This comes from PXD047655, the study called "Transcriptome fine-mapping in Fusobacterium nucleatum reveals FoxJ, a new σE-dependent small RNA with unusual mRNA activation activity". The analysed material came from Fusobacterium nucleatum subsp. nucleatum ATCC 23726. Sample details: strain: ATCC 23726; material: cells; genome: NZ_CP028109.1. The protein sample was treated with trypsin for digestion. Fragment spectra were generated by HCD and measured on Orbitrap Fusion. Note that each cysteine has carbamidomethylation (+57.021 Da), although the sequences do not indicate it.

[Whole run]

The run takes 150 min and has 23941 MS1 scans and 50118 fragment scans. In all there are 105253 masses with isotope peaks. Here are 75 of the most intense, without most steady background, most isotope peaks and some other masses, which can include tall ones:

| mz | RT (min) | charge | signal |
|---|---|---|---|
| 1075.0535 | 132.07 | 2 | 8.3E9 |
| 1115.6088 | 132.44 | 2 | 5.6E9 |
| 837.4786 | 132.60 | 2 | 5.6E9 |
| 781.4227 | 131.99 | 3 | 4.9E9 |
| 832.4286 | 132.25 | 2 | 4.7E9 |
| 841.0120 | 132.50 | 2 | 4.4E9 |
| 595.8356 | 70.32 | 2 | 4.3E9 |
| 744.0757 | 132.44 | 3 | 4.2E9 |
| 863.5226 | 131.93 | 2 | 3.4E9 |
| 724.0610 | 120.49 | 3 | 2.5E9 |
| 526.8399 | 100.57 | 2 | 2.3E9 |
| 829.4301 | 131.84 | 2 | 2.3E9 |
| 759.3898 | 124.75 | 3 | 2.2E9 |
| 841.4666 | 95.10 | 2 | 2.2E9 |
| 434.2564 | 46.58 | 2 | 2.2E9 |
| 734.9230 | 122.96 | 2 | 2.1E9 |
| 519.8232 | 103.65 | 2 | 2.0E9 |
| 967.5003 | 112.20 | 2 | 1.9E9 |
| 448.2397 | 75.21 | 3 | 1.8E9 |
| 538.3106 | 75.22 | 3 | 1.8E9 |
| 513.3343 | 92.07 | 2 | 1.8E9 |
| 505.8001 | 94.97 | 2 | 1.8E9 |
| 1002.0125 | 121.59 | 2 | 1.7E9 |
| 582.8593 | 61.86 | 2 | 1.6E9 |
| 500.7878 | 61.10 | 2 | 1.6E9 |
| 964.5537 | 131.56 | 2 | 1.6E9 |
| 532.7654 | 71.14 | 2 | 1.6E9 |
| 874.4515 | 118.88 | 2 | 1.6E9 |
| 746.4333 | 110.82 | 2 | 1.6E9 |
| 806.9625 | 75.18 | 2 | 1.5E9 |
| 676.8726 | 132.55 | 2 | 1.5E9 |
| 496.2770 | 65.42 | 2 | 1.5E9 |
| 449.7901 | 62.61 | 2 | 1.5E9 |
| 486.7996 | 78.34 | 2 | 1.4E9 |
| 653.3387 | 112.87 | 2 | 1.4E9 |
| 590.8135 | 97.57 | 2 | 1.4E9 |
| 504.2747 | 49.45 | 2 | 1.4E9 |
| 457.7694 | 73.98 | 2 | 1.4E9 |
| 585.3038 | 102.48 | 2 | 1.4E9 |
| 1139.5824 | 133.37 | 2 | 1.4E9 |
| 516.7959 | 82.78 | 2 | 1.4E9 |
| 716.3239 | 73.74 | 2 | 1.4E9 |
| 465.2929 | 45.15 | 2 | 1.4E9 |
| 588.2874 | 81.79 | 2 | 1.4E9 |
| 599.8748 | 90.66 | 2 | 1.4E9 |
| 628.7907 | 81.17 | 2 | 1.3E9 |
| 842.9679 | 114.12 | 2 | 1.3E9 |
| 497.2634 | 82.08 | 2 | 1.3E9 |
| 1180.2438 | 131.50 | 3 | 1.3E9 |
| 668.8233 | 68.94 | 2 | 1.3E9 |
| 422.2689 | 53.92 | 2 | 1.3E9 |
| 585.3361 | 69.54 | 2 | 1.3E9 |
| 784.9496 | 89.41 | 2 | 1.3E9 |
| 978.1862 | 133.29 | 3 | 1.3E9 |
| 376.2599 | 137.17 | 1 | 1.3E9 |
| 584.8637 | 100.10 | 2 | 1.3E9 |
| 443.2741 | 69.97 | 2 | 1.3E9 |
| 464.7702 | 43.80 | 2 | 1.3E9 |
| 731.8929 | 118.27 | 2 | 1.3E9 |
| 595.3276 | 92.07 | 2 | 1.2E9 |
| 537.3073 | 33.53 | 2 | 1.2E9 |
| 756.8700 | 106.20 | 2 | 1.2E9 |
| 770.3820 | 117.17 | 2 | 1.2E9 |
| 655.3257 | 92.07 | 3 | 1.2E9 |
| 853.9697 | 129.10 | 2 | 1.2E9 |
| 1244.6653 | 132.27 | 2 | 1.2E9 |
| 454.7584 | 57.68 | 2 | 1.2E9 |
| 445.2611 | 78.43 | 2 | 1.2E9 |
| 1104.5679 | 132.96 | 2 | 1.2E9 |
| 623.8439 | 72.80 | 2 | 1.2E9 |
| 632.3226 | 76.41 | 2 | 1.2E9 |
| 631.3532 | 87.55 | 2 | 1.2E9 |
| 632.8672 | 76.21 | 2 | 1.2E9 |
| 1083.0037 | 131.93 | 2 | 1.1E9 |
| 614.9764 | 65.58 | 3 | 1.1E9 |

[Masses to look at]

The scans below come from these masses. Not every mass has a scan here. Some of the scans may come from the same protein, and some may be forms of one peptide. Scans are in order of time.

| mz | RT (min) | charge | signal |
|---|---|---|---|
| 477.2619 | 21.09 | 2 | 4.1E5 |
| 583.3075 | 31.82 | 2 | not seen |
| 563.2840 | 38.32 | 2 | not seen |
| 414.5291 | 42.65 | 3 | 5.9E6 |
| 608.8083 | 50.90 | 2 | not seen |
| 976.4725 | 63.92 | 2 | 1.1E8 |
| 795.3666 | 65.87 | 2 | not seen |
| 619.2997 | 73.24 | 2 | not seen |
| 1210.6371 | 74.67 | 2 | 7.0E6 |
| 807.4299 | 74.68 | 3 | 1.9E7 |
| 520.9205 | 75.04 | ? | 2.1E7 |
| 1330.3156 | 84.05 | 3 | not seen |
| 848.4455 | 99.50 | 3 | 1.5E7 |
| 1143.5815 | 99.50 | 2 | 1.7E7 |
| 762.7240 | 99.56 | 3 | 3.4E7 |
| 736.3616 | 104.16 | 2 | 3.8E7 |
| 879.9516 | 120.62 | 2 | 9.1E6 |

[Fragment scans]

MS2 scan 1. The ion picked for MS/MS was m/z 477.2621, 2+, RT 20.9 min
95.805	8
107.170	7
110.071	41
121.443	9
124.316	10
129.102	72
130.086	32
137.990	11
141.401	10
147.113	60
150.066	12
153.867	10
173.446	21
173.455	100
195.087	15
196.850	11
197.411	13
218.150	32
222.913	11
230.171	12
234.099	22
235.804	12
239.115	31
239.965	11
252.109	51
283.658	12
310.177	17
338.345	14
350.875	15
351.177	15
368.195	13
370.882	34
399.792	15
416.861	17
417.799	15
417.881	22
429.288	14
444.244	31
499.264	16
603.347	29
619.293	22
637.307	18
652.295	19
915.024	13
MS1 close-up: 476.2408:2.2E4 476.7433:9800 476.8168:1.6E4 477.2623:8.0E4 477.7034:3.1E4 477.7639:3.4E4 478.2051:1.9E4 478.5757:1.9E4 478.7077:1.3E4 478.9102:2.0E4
Marked peaks:
- H immonium, 110.071
- y1-H2O+, 129.102
- y1-NH3+, 130.086
- y1+, 147.113
- y2+, 218.150
- b3-H2O+, 234.099
- b3+, 252.109
- b4+, 351.177
- y6+, 603.347
- b7-H2O+, 619.293
- b7+, 637.307
Candidate: GGHVNATVAK
Probability correct: 90%
Protein: Recombinase RecA (HMPREF0397_1072, D5RCY7)

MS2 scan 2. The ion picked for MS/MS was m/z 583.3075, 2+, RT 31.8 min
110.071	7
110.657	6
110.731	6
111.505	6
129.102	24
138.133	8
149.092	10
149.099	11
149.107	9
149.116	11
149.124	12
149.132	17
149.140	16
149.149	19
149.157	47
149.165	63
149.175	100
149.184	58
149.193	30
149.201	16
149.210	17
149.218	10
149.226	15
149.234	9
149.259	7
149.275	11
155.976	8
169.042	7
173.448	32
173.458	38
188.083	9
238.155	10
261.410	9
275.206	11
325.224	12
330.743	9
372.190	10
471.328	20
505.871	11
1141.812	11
Marked peaks: none
Candidate: none found

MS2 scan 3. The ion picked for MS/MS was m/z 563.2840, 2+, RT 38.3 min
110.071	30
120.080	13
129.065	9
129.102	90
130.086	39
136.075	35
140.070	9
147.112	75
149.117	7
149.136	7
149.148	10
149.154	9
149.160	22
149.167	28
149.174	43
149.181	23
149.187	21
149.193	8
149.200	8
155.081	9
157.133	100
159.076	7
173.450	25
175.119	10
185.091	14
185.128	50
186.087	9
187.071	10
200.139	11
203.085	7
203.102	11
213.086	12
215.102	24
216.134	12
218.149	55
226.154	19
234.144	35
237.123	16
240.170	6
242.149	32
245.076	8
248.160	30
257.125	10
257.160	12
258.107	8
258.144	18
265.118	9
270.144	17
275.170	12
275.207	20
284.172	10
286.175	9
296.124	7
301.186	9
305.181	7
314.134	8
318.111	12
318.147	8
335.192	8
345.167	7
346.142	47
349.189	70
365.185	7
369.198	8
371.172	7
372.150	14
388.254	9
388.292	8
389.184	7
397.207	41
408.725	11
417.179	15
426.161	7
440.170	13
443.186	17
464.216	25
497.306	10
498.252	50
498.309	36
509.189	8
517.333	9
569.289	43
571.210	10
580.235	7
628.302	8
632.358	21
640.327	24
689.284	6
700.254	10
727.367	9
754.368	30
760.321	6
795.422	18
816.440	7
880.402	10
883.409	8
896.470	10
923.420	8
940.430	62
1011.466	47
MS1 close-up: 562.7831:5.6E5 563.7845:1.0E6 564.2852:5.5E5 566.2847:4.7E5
Marked peaks: none
Candidate: unassigned

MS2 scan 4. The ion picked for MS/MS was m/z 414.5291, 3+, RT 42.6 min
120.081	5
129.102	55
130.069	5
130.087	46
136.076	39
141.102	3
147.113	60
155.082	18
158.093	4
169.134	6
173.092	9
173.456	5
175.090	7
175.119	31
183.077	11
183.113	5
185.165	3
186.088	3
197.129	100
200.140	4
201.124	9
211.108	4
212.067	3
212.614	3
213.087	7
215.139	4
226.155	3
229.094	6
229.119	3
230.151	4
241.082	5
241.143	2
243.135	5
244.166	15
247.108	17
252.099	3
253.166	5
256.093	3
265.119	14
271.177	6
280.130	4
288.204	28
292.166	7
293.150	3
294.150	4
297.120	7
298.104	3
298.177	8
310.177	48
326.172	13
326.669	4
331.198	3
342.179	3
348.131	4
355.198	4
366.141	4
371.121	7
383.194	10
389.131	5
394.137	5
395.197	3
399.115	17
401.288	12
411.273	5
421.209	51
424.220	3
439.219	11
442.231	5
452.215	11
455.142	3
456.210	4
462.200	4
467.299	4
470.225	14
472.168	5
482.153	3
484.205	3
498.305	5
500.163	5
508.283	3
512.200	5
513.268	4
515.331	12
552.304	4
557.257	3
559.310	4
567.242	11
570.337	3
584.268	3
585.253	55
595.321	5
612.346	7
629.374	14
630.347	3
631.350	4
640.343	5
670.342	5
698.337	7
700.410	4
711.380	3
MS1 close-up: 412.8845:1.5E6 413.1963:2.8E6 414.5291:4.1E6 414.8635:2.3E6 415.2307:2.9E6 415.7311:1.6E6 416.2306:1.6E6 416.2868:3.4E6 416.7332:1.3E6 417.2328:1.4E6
Marked peaks: none
Candidate: unidentified

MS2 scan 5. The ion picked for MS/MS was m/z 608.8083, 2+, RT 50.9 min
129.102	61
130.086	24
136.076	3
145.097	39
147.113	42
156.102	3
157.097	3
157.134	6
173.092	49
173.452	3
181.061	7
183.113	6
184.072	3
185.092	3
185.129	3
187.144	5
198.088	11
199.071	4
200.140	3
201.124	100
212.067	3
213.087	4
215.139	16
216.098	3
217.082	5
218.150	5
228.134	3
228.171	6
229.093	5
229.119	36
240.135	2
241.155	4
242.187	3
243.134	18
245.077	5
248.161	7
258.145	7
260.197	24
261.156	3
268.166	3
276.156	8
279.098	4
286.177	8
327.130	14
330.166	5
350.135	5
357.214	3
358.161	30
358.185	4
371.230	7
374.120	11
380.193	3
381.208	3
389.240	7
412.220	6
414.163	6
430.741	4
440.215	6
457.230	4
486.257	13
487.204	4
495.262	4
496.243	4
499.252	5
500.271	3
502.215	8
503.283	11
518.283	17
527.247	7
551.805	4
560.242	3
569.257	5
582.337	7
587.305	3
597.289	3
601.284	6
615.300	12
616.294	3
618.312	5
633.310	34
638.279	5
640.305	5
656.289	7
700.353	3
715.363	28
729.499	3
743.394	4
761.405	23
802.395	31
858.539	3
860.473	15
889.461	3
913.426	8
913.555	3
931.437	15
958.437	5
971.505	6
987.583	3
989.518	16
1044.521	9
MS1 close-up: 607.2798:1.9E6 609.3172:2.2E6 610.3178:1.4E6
Marked peaks:
- y1-H2O+, 129.102
- y1-NH3+, 130.086
- a2+, 145.097
- y1+, 147.113
- b2+, 173.092
- y2-H2O+, 258.145
- b3-H2O+, 268.166
- y2+, 276.156
- b3+, 286.177
- internal PDN, 327.130
- internal LES, 330.166
- y6++, 358.185
- y3-H2O+, 371.230
- y3+, 389.240
- internal SPDN, 414.163
- internal PDNI, 440.215
- y4-NH3+, 486.257
- y4+, 503.283
- internal PDNIE, 569.257
- y5-NH3+, 601.284
- y5+, 618.312
- y6+, 715.363
- y7+, 802.395
- y8-H2O+, 913.426
- y8+, 931.437
- y9+, 1044.521
Candidate: TALESPDNIEK
Probability correct: 99%
Protein: Recombinase RecA (HMPREF0397_1072, D5RCY7)

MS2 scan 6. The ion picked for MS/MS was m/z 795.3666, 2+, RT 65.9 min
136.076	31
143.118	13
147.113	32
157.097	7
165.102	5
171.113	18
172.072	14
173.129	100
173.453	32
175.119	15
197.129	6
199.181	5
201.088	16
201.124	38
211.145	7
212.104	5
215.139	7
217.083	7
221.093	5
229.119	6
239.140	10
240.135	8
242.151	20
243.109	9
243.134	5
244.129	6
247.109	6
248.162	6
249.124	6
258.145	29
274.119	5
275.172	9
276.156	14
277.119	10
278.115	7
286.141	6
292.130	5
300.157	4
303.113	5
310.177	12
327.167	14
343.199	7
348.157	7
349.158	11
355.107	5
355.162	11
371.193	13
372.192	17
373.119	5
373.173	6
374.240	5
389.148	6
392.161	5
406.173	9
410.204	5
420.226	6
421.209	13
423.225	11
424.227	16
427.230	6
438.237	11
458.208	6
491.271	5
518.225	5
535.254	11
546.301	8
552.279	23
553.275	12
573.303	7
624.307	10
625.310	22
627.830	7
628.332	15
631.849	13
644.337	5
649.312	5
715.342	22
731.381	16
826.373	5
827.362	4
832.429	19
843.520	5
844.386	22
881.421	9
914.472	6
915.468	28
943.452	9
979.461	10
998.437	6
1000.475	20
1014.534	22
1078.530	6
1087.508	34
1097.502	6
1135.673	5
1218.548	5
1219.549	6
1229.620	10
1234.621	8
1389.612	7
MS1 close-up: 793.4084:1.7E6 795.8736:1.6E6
Marked peaks:
- Y immonium, 136.076
- y1+, 147.113
- a2+, 173.129
- b2+, 201.124
- b3-H2O+, 240.135
- internal SGV, 244.129
- b3+, 258.145
- internal GVE, 286.141
- internal GNM, 303.113
- y2+, 310.177
- b4-NH3+, 355.162
- b4+, 372.192
- internal SGVE, 373.173
- internal YNQ, 406.173
- y3-H2O+, 420.226
- y3-NH3+, 421.209
- y3+, 438.237
- y4-NH3+, 535.254
- y4+, 552.279
- y5+, 715.342
- y6-H2O+, 826.373
- y6-NH3+, 827.362
- y6+, 844.386
- y7+, 943.452
- y8+, 1000.475
- y9+, 1087.508
- y10+, 1218.548
- y10+ isotope, 1219.549
- y12+, 1389.612
Candidate: SIGNMSGVEYNQYK
Probability correct: 99%
Protein: Cobyric acid synthase (cobQ, D5RA19)

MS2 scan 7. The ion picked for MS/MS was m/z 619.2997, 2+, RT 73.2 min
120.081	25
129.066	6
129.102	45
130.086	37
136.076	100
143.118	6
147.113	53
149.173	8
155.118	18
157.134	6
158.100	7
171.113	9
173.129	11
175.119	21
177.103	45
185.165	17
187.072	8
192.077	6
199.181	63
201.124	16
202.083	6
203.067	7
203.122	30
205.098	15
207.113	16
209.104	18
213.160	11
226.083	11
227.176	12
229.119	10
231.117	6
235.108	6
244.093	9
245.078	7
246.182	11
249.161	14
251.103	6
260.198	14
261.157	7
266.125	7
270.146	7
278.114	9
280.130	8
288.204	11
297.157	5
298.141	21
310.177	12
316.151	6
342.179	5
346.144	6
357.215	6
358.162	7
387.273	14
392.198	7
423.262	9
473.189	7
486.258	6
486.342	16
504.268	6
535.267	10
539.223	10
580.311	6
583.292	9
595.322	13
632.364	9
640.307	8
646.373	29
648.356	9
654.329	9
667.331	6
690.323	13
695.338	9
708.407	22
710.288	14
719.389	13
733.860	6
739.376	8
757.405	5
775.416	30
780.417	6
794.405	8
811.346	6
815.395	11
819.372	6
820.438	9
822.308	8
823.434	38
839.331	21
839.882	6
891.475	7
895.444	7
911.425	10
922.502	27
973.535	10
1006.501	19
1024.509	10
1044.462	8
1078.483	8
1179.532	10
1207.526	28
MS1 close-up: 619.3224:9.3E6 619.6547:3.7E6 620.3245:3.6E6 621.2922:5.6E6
Marked peaks:
- y1-H2O+, 129.102
- y1-NH3+, 130.086
- Y immonium, 136.076
- y1+, 147.113
- b2-H2O+, 226.083
- b2+, 244.093
- y2+, 310.177
- y3+, 423.262
- y5+, 667.331
- y6+, 780.417
- y7+, 895.444
Candidate: ENVDIDEIYK
Probability correct: 99%
Protein: Cobyric acid synthase (cobQ, D5RA19)

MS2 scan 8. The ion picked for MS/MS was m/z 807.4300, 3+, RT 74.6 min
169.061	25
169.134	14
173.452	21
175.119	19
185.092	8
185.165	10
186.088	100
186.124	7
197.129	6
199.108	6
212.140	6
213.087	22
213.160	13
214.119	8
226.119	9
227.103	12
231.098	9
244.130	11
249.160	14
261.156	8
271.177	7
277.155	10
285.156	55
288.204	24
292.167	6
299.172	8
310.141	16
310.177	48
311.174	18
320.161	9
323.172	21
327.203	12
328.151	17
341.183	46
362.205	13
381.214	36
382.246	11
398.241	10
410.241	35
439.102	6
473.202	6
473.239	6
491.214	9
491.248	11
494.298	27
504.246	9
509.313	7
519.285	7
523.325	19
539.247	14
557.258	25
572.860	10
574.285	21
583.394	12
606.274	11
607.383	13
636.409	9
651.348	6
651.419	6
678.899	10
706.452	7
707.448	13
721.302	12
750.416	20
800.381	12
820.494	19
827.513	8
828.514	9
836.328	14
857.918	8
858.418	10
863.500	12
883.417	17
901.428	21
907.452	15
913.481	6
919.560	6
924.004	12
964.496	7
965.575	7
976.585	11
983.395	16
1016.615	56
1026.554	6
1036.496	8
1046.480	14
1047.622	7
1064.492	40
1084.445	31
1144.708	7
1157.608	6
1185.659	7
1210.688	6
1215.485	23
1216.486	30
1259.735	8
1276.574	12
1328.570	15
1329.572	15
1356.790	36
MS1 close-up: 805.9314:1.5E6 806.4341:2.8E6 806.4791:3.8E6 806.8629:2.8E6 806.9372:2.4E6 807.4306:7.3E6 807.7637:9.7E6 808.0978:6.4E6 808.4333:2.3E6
Marked peaks:
- b2-H2O+, 212.140
- y2-H2O+, 292.167
- internal PET-H2O, 310.141
- y2+, 310.177
- internal PVN, 311.174
- internal NVI, 327.203
- internal PET, 328.151
- b3-H2O+, 341.183
- y3+, 381.214
- internal PVNV, 410.241
- internal PETY, 491.214
- y4+, 494.298
- internal YPDK, 504.246
- internal PVNVI, 523.325
- b5-NH3+, 557.258
- y10++, 572.860
- b5+, 574.285
- y5+, 607.383
- internal PVNVII, 636.409
- internal PDKPVN, 651.348
- y12++, 678.899
- y6+, 706.452
- b7+, 800.381
- y7+, 820.494
- b15++, 857.918
- b15++ isotope, 858.418
- b8-H2O+, 883.417
- b8+, 901.428
- b16++, 907.452
- y8+, 919.560
- y16++, 924.004
- y9+, 1016.615
- a9+, 1036.496
- b9-H2O+, 1046.480
- b9+, 1064.492
- y10+, 1144.708
- y11+, 1259.735
- b11+, 1276.574
- y12+, 1356.790
Candidate: KTETNPETYPDKPVNVIIAYK
Probability correct: 99%
Protein: Recombinase RecA (HMPREF0397_1072, D5RCY7)
Likely interfering peptide: GQVLMTFDDDETNK (2+), giving b2+ 186.088, y2+ 261.156, b3+ 285.156, y3+ 362.205, b4+ 398.241, y4+ 491.248, y5+ 606.274, y6+ 721.302, y7+ 836.328, y8+ 983.395, y9+ 1084.445, y10+ 1215.485, y11+ 1328.570

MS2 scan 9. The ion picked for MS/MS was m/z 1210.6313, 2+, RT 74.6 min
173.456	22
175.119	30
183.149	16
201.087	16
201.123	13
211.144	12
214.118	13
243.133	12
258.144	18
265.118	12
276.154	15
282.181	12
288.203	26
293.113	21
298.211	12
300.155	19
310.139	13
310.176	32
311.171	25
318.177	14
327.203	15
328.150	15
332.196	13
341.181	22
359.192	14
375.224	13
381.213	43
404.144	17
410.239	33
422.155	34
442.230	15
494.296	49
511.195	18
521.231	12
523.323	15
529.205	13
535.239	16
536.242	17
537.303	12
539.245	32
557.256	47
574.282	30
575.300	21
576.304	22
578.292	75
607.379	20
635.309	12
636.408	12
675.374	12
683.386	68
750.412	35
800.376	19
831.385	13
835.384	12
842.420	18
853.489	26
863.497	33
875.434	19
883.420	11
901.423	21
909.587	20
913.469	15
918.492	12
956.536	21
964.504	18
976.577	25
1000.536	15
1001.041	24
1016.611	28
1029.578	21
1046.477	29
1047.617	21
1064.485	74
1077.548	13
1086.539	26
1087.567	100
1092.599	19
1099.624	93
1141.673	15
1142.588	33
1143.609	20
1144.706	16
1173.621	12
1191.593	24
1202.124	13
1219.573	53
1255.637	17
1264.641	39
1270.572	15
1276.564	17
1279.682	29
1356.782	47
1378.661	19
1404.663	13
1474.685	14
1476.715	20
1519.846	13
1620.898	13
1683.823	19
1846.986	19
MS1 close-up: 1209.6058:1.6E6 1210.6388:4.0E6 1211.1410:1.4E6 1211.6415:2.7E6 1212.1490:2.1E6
Same neutral mass as scan 8, at another charge and at about the same time. Recurring here: scan 8's b11+, y2+, y3+, y4+, y5+, y9+, y10+ and y12+.
Marked peaks:
- internal IIA, 298.211
- internal PET-H2O, 310.139
- y2+, 310.176
- internal PVN, 311.171
- internal NVI, 327.203
- internal PET, 328.150
- b3-H2O+, 341.181
- b3+, 359.192
- y3+, 381.213
- internal PVNV, 410.239
- b4-H2O+, 442.230
- y4+, 494.296
- internal PVNVI, 523.323
- internal PDKPV, 537.303
- b5-NH3+, 557.256
- b5+, 574.282
- y5+, 607.379
- internal PVNVII, 636.408
- b7+, 800.376
- b8-H2O+, 883.420
- b8+, 901.423
- y9+, 1016.611
- b9-H2O+, 1046.477
- b9+, 1064.485
- y10+, 1144.706
- precursor-NH3++, 1202.124
- b11+, 1276.564
- y12+, 1356.782
- b12+, 1404.663
- y13+, 1519.846
- y14+, 1620.898
- y16+, 1846.986
Candidate: KTETNPETYPDKPVNVIIAYK
Probability correct: 90%
Protein: Recombinase RecA (HMPREF0397_1072, D5RCY7)

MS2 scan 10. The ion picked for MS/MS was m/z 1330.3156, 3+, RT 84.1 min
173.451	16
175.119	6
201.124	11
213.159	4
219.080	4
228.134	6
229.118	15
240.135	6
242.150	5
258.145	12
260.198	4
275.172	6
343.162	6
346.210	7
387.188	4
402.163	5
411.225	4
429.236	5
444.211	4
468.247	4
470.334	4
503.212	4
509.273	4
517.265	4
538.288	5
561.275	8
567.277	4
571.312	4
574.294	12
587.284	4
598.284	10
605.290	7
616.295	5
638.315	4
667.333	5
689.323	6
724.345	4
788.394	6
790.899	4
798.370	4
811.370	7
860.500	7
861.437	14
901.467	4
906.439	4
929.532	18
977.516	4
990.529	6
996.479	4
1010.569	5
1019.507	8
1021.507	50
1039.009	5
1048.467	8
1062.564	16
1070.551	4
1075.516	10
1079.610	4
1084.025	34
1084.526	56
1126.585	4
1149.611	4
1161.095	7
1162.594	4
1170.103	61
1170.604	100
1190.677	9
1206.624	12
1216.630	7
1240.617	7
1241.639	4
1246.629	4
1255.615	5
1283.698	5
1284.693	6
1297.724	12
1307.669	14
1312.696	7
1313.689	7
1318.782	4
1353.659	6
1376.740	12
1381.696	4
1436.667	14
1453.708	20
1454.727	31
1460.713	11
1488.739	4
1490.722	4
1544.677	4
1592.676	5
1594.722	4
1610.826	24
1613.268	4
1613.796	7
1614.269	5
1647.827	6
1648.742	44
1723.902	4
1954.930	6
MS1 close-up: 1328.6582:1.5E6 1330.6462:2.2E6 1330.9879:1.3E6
Marked peaks: none
Candidate: none found

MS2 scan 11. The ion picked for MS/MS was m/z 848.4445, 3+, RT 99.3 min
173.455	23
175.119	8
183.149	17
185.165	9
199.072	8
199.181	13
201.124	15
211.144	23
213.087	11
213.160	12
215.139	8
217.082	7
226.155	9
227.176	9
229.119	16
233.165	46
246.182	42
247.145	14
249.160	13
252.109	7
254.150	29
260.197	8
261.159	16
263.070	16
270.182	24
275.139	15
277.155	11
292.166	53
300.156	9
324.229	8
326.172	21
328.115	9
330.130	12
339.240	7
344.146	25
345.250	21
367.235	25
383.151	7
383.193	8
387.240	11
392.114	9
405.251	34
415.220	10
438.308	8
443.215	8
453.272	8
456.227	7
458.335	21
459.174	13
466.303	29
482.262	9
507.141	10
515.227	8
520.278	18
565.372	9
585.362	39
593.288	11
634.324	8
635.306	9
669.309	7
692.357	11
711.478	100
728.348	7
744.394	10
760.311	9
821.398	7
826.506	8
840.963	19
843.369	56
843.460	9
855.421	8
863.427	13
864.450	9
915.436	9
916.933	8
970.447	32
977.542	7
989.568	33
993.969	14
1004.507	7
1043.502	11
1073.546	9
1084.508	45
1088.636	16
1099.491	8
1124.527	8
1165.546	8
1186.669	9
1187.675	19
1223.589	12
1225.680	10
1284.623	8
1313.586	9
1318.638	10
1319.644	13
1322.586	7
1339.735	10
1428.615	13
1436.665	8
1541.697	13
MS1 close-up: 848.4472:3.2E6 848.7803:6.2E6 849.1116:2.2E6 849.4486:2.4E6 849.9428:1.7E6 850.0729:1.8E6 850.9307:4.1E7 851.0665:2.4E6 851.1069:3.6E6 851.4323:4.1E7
Marked peaks:
- y2+, 246.182
- internal PGV, 254.150
- internal GVL, 270.182
- b2-NH3+, 275.139
- b2+, 292.166
- internal VEP, 326.172
- internal DDV, 330.130
- internal IDD, 344.146
- y3+, 345.250
- internal PGVL, 367.235
- internal MNH, 383.151
- b3-H2O+, 387.240
- b3+, 405.251
- internal IDDV, 443.215
- internal PIMN, 456.227
- y4+, 458.335
- internal DDVE, 459.174
- internal PGVLV, 466.303
- internal HVYD, 515.227
- b4+, 520.278
- internal PGVLVV, 565.372
- internal PIMNH, 593.288
- b5+, 635.306
- internal PIMNHV, 692.357
- y7+, 711.478
- b12++, 728.348
- y8+, 826.506
- y15++, 840.963
- b15++, 916.933
- y9+, 989.568
- b17++, 993.969
- b18++, 1043.502
- b9+, 1073.546
- y10+, 1088.636
- b11+, 1318.638
- b11+ isotope, 1319.644
- y12+, 1339.735
Candidate: YKIDDVEPIMNHVYDPGVLVVK
Probability correct: 99%
Protein: Recombinase RecA (HMPREF0397_1072, D5RCY7)

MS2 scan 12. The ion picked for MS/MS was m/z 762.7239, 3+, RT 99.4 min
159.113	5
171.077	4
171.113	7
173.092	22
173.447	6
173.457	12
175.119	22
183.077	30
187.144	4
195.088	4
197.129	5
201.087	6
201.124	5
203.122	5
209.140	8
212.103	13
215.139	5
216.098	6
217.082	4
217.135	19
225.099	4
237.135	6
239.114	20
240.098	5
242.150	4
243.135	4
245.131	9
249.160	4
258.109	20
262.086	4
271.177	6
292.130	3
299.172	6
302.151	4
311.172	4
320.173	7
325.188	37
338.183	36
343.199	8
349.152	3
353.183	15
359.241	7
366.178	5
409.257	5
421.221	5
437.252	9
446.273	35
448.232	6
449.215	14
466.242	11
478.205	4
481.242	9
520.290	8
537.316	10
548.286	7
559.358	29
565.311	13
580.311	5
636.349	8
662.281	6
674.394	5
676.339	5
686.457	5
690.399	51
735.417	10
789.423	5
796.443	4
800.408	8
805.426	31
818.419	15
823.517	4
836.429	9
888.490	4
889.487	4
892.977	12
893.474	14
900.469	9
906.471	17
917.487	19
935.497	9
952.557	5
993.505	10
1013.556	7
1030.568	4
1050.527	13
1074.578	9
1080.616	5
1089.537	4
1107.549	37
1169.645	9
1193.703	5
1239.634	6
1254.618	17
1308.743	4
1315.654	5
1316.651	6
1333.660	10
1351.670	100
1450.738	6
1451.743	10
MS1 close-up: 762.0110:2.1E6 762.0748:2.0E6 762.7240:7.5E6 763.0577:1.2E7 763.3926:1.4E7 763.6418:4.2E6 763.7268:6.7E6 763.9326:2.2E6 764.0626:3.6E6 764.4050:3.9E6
Marked peaks:
- internal GI, 171.113
- a2+, 173.092
- y1+, 175.119
- b2-H2O+, 183.077
- internal VP, 197.129
- b2+, 201.087
- internal VT, 201.124
- internal HV-CO, 209.140
- internal TD, 217.082
- internal PF-CO, 217.135
- internal HV, 237.135
- internal TH, 239.114
- b3-H2O+, 240.098
- internal IQ, 242.150
- internal PF, 245.131
- b3+, 258.109
- y2-NH3+, 271.177
- internal GIQ, 299.172
- internal PFG, 302.151
- internal VTH-H2O, 320.173
- internal VTH, 338.183
- internal FGGS, 349.152
- b4-H2O+, 353.183
- y3+, 359.241
- internal VTHV, 437.252
- y4+, 446.273
- internal QVTH, 466.242
- b5-H2O+, 481.242
- y5+, 559.358
- b6-H2O+, 580.311
- y13++, 676.339
- y6+, 690.399
- y7+, 805.426
- b8-H2O+, 818.419
- b8+, 836.429
- y8+, 906.471
- b9-H2O+, 917.487
- b9+, 935.497
- y9+, 993.505
- y10+, 1050.527
- y11-H2O+, 1089.537
- y11+, 1107.549
- y12+, 1254.618
- y13-H2O+, 1333.660
- y13+, 1351.670
- y14+, 1450.738
- y14+ isotope, 1451.743
Candidate: EAGIQVTHVPFGGSTDMISALR
Probability correct: 99%
Protein: Recombinase RecA (HMPREF0397_1072, D5RCY7)

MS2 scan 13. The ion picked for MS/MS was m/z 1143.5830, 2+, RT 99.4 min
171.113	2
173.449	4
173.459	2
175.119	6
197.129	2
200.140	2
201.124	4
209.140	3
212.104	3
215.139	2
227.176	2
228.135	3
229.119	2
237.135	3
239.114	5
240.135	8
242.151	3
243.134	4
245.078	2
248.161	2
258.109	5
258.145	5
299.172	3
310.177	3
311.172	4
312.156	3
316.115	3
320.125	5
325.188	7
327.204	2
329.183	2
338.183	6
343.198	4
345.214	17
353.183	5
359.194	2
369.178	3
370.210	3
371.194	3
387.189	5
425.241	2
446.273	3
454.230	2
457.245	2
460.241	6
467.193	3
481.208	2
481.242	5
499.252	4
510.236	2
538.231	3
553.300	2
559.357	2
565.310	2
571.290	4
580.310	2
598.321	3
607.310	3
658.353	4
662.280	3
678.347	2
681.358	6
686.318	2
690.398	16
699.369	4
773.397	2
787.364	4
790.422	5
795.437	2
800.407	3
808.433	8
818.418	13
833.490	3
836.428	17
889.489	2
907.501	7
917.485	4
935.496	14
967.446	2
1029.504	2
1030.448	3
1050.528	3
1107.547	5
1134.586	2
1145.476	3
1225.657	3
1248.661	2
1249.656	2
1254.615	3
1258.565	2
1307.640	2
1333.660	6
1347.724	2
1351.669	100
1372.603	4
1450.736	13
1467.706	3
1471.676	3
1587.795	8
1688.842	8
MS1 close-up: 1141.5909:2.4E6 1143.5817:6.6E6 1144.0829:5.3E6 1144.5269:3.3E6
Same neutral mass as scan 12, in a different charge state and at about the same time. Recurring here: scan 12's y4+, y5+, y6+, y10+, y11+, y12+, y13+ and y14+.
Marked peaks:
- internal GI, 171.113
- y1+, 175.119
- internal VP, 197.129
- internal QV-CO, 200.140
- internal VT, 201.124
- internal HV-CO, 209.140
- internal QV, 228.135
- internal HV, 237.135
- internal TH, 239.114
- internal IQ, 242.151
- b3+, 258.109
- internal GIQ, 299.172
- internal QVT-H2O, 311.172
- internal QVT, 329.183
- internal VTH, 338.183
- a4+, 343.198
- b4-H2O+, 353.183
- internal AGIQ, 370.210
- b4+, 371.194
- y4+, 446.273
- b5-H2O+, 481.242
- b5+, 499.252
- y5+, 559.357
- b6-H2O+, 580.310
- b6+, 598.321
- b7-H2O+, 681.358
- y6+, 690.398
- b7+, 699.369
- a8+, 808.433
- b8-H2O+, 818.418
- b8+, 836.428
- a9+, 907.501
- b9-H2O+, 917.485
- b9+, 935.496
- y10+, 1050.528
- y11+, 1107.547
- precursor-H2O++, 1134.586
- y12+, 1254.615
- y13-H2O+, 1333.660
- y13+, 1351.669
- y14+, 1450.736
- y15+, 1587.795
- y16+, 1688.842
Candidate: EAGIQVTHVPFGGSTDMISALR
Probability correct: 99%
Protein: Recombinase RecA (HMPREF0397_1072, D5RCY7)

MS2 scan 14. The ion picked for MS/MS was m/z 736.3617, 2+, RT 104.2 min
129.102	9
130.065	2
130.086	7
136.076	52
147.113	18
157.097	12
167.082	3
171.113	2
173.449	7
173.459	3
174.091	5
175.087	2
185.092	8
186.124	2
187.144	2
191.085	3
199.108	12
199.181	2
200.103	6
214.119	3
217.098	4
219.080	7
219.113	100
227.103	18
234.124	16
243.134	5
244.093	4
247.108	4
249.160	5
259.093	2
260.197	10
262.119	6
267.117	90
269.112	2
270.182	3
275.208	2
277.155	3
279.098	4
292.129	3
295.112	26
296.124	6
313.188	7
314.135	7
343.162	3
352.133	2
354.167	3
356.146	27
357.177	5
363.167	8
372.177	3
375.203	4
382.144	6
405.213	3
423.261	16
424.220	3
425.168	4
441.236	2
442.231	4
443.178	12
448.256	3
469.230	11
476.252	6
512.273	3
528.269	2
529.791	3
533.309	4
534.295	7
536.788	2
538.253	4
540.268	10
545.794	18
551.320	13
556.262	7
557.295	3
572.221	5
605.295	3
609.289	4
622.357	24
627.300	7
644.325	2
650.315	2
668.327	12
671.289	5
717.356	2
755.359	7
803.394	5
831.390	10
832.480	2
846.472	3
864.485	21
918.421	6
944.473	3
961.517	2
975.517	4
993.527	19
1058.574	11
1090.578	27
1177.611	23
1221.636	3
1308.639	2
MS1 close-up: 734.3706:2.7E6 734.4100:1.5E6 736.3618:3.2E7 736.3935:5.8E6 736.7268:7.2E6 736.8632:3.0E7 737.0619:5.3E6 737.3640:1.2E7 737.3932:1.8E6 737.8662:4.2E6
Marked peaks:
- y1-H2O+, 129.102
- y1-NH3+, 130.086
- Y immonium, 136.076
- y1+, 147.113
- internal SP-CO, 157.097
- internal SP-H2O, 167.082
- internal SP, 185.092
- internal MS-CO, 191.085
- internal PE-CO, 199.108
- internal AQ, 200.103
- internal MS, 219.080
- internal PE, 227.103
- internal EL, 243.134
- internal YI-CO, 249.160
- internal EE, 259.093
- y2+, 260.197
- a2+, 267.117
- internal YI, 277.155
- internal QY, 292.129
- b2+, 295.112
- internal SPE-H2O, 296.124
- internal LAQ, 313.188
- internal SPE, 314.135
- internal EEL-H2O, 354.167
- internal PEE, 356.146
- internal AQY, 363.167
- internal EEL, 372.177
- b3+, 382.144
- internal QYI, 405.213
- y3+, 423.261
- internal ELAQ, 442.231
- internal SPEE, 443.178
- internal PEEL, 469.230
- internal LAQY, 476.252
- y4-H2O+, 533.309
- y4-NH3+, 534.295
- y9-H2O++, 536.788
- internal PEELA, 540.268
- y9++, 545.794
- y4+, 551.320
- y5+, 622.357
- internal PEELAQ, 668.327
- y7-H2O+, 846.472
- y7+, 864.485
- y8-H2O+, 975.517
- y8+, 993.527
- y9+, 1090.578
- y10+, 1177.611
Candidate: YMSPEELAQYIK
Probability correct: 99%
Protein: Recombinase RecA (HMPREF0397_1072, D5RCY7)
Likely interfering peptide: NFIENVVAVYPEESEVLKK (3+), giving b2+ 262.119, y2+ 275.208, b3+ 375.203, b6+ 717.356, y7+ 832.480, y8+ 961.517, y9+ 1058.574, y10+ 1221.636

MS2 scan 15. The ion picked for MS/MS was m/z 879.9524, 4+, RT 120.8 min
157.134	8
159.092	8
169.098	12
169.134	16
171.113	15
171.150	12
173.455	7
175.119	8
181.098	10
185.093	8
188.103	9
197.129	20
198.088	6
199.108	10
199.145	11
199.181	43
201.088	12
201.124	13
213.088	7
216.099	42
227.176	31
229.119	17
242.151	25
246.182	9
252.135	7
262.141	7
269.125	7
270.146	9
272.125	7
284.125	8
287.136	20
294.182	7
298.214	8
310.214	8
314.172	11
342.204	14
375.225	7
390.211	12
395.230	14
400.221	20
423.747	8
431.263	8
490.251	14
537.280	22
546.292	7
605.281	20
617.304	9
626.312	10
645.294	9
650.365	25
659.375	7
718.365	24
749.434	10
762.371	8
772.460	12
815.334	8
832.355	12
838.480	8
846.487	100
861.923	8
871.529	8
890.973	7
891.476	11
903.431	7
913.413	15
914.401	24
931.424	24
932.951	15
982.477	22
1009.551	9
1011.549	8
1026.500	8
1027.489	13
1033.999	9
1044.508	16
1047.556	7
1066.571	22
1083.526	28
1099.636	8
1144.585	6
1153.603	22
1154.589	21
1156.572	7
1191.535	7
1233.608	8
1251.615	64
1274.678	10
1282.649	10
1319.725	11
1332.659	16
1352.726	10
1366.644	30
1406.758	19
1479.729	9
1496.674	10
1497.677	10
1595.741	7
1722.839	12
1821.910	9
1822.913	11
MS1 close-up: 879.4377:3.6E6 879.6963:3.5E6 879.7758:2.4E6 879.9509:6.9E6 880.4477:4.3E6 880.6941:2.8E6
Marked peaks:
- y1+, 175.119
- internal GSA-H2O, 198.088
- a2+, 199.181
- internal GSA, 216.099
- b2+, 227.176
- b3+, 298.214
- internal PVI, 310.214
- y4+, 390.211
- y8++, 423.747
- y5+, 537.280
- y6+, 650.365
- y7+, 749.434
- y8+, 846.487
- b15++, 861.923
- y9+, 1009.551
- y10+, 1066.571
- y11+, 1153.603
- y23-H2O++, 1233.608
- b11+, 1274.678
- y12+, 1282.649
- b15+, 1722.839
- b16+, 1821.910
- b16+ isotope, 1822.913
Candidate: LLASFTENRLEGFEDVPTLTESGYPVIFGSAR selected as M+1
Probability correct: 65%
Alternatives: ILASFTDQRLEGFEDVPTLTESGYPVIFGSAR selected as M+1, 35%
Protein: Recombinase RecA (HMPREF0397_1072, D5RCY7), if the peptide is right

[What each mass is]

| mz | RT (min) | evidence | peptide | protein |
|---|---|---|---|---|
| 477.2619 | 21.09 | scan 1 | GGHVNATVAK | Recombinase RecA (D5RCY7) |
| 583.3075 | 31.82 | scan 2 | unknown | - |
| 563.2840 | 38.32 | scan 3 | unknown | - |
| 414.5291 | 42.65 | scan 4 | unknown | - |
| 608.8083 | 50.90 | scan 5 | TALESPDNIEK | Recombinase RecA (D5RCY7) |
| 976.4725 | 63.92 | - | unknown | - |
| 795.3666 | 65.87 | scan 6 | SIGNMSGVEYNQYK | cobQ |
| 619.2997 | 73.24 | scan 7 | ENVDIDEIYK | cobQ |
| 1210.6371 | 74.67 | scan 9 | KTETNPETYPDKPVNVIIAYK | Recombinase RecA (D5RCY7) |
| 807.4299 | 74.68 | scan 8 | KTETNPETYPDKPVNVIIAYK | Recombinase RecA (D5RCY7) |
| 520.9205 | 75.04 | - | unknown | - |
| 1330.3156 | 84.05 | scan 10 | unknown | - |
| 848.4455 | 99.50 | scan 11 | YKIDDVEPIMNHVYDPGVLVVK | Recombinase RecA (D5RCY7) |
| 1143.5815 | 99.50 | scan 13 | EAGIQVTHVPFGGSTDMISALR | Recombinase RecA (D5RCY7) |
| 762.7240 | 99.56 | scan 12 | EAGIQVTHVPFGGSTDMISALR | Recombinase RecA (D5RCY7) |
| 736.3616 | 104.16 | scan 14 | YMSPEELAQYIK | Recombinase RecA (D5RCY7) |
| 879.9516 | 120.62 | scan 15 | LLASFTENRLEGFEDVPTLTESGYPVIFGSAR selected as M+1 (uncertain) | Recombinase RecA (D5RCY7), if the peptide is right |

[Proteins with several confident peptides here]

- Scans 1, 5, 8, 9, 11, 12, 13 and 14: 6 peptides of Recombinase RecA (HMPREF0397_1072, D5RCY7). These scans cover residues 25-45, 115-136, 179-210, 278-288 and 298-309 of its 325 residues. Scan 15 may belong here too.
- Scans 6 and 7: 2 peptides of Cobyric acid synthase (cobQ, D5RA19). These scans cover residues 96-109 and 482-491 of its 496 residues.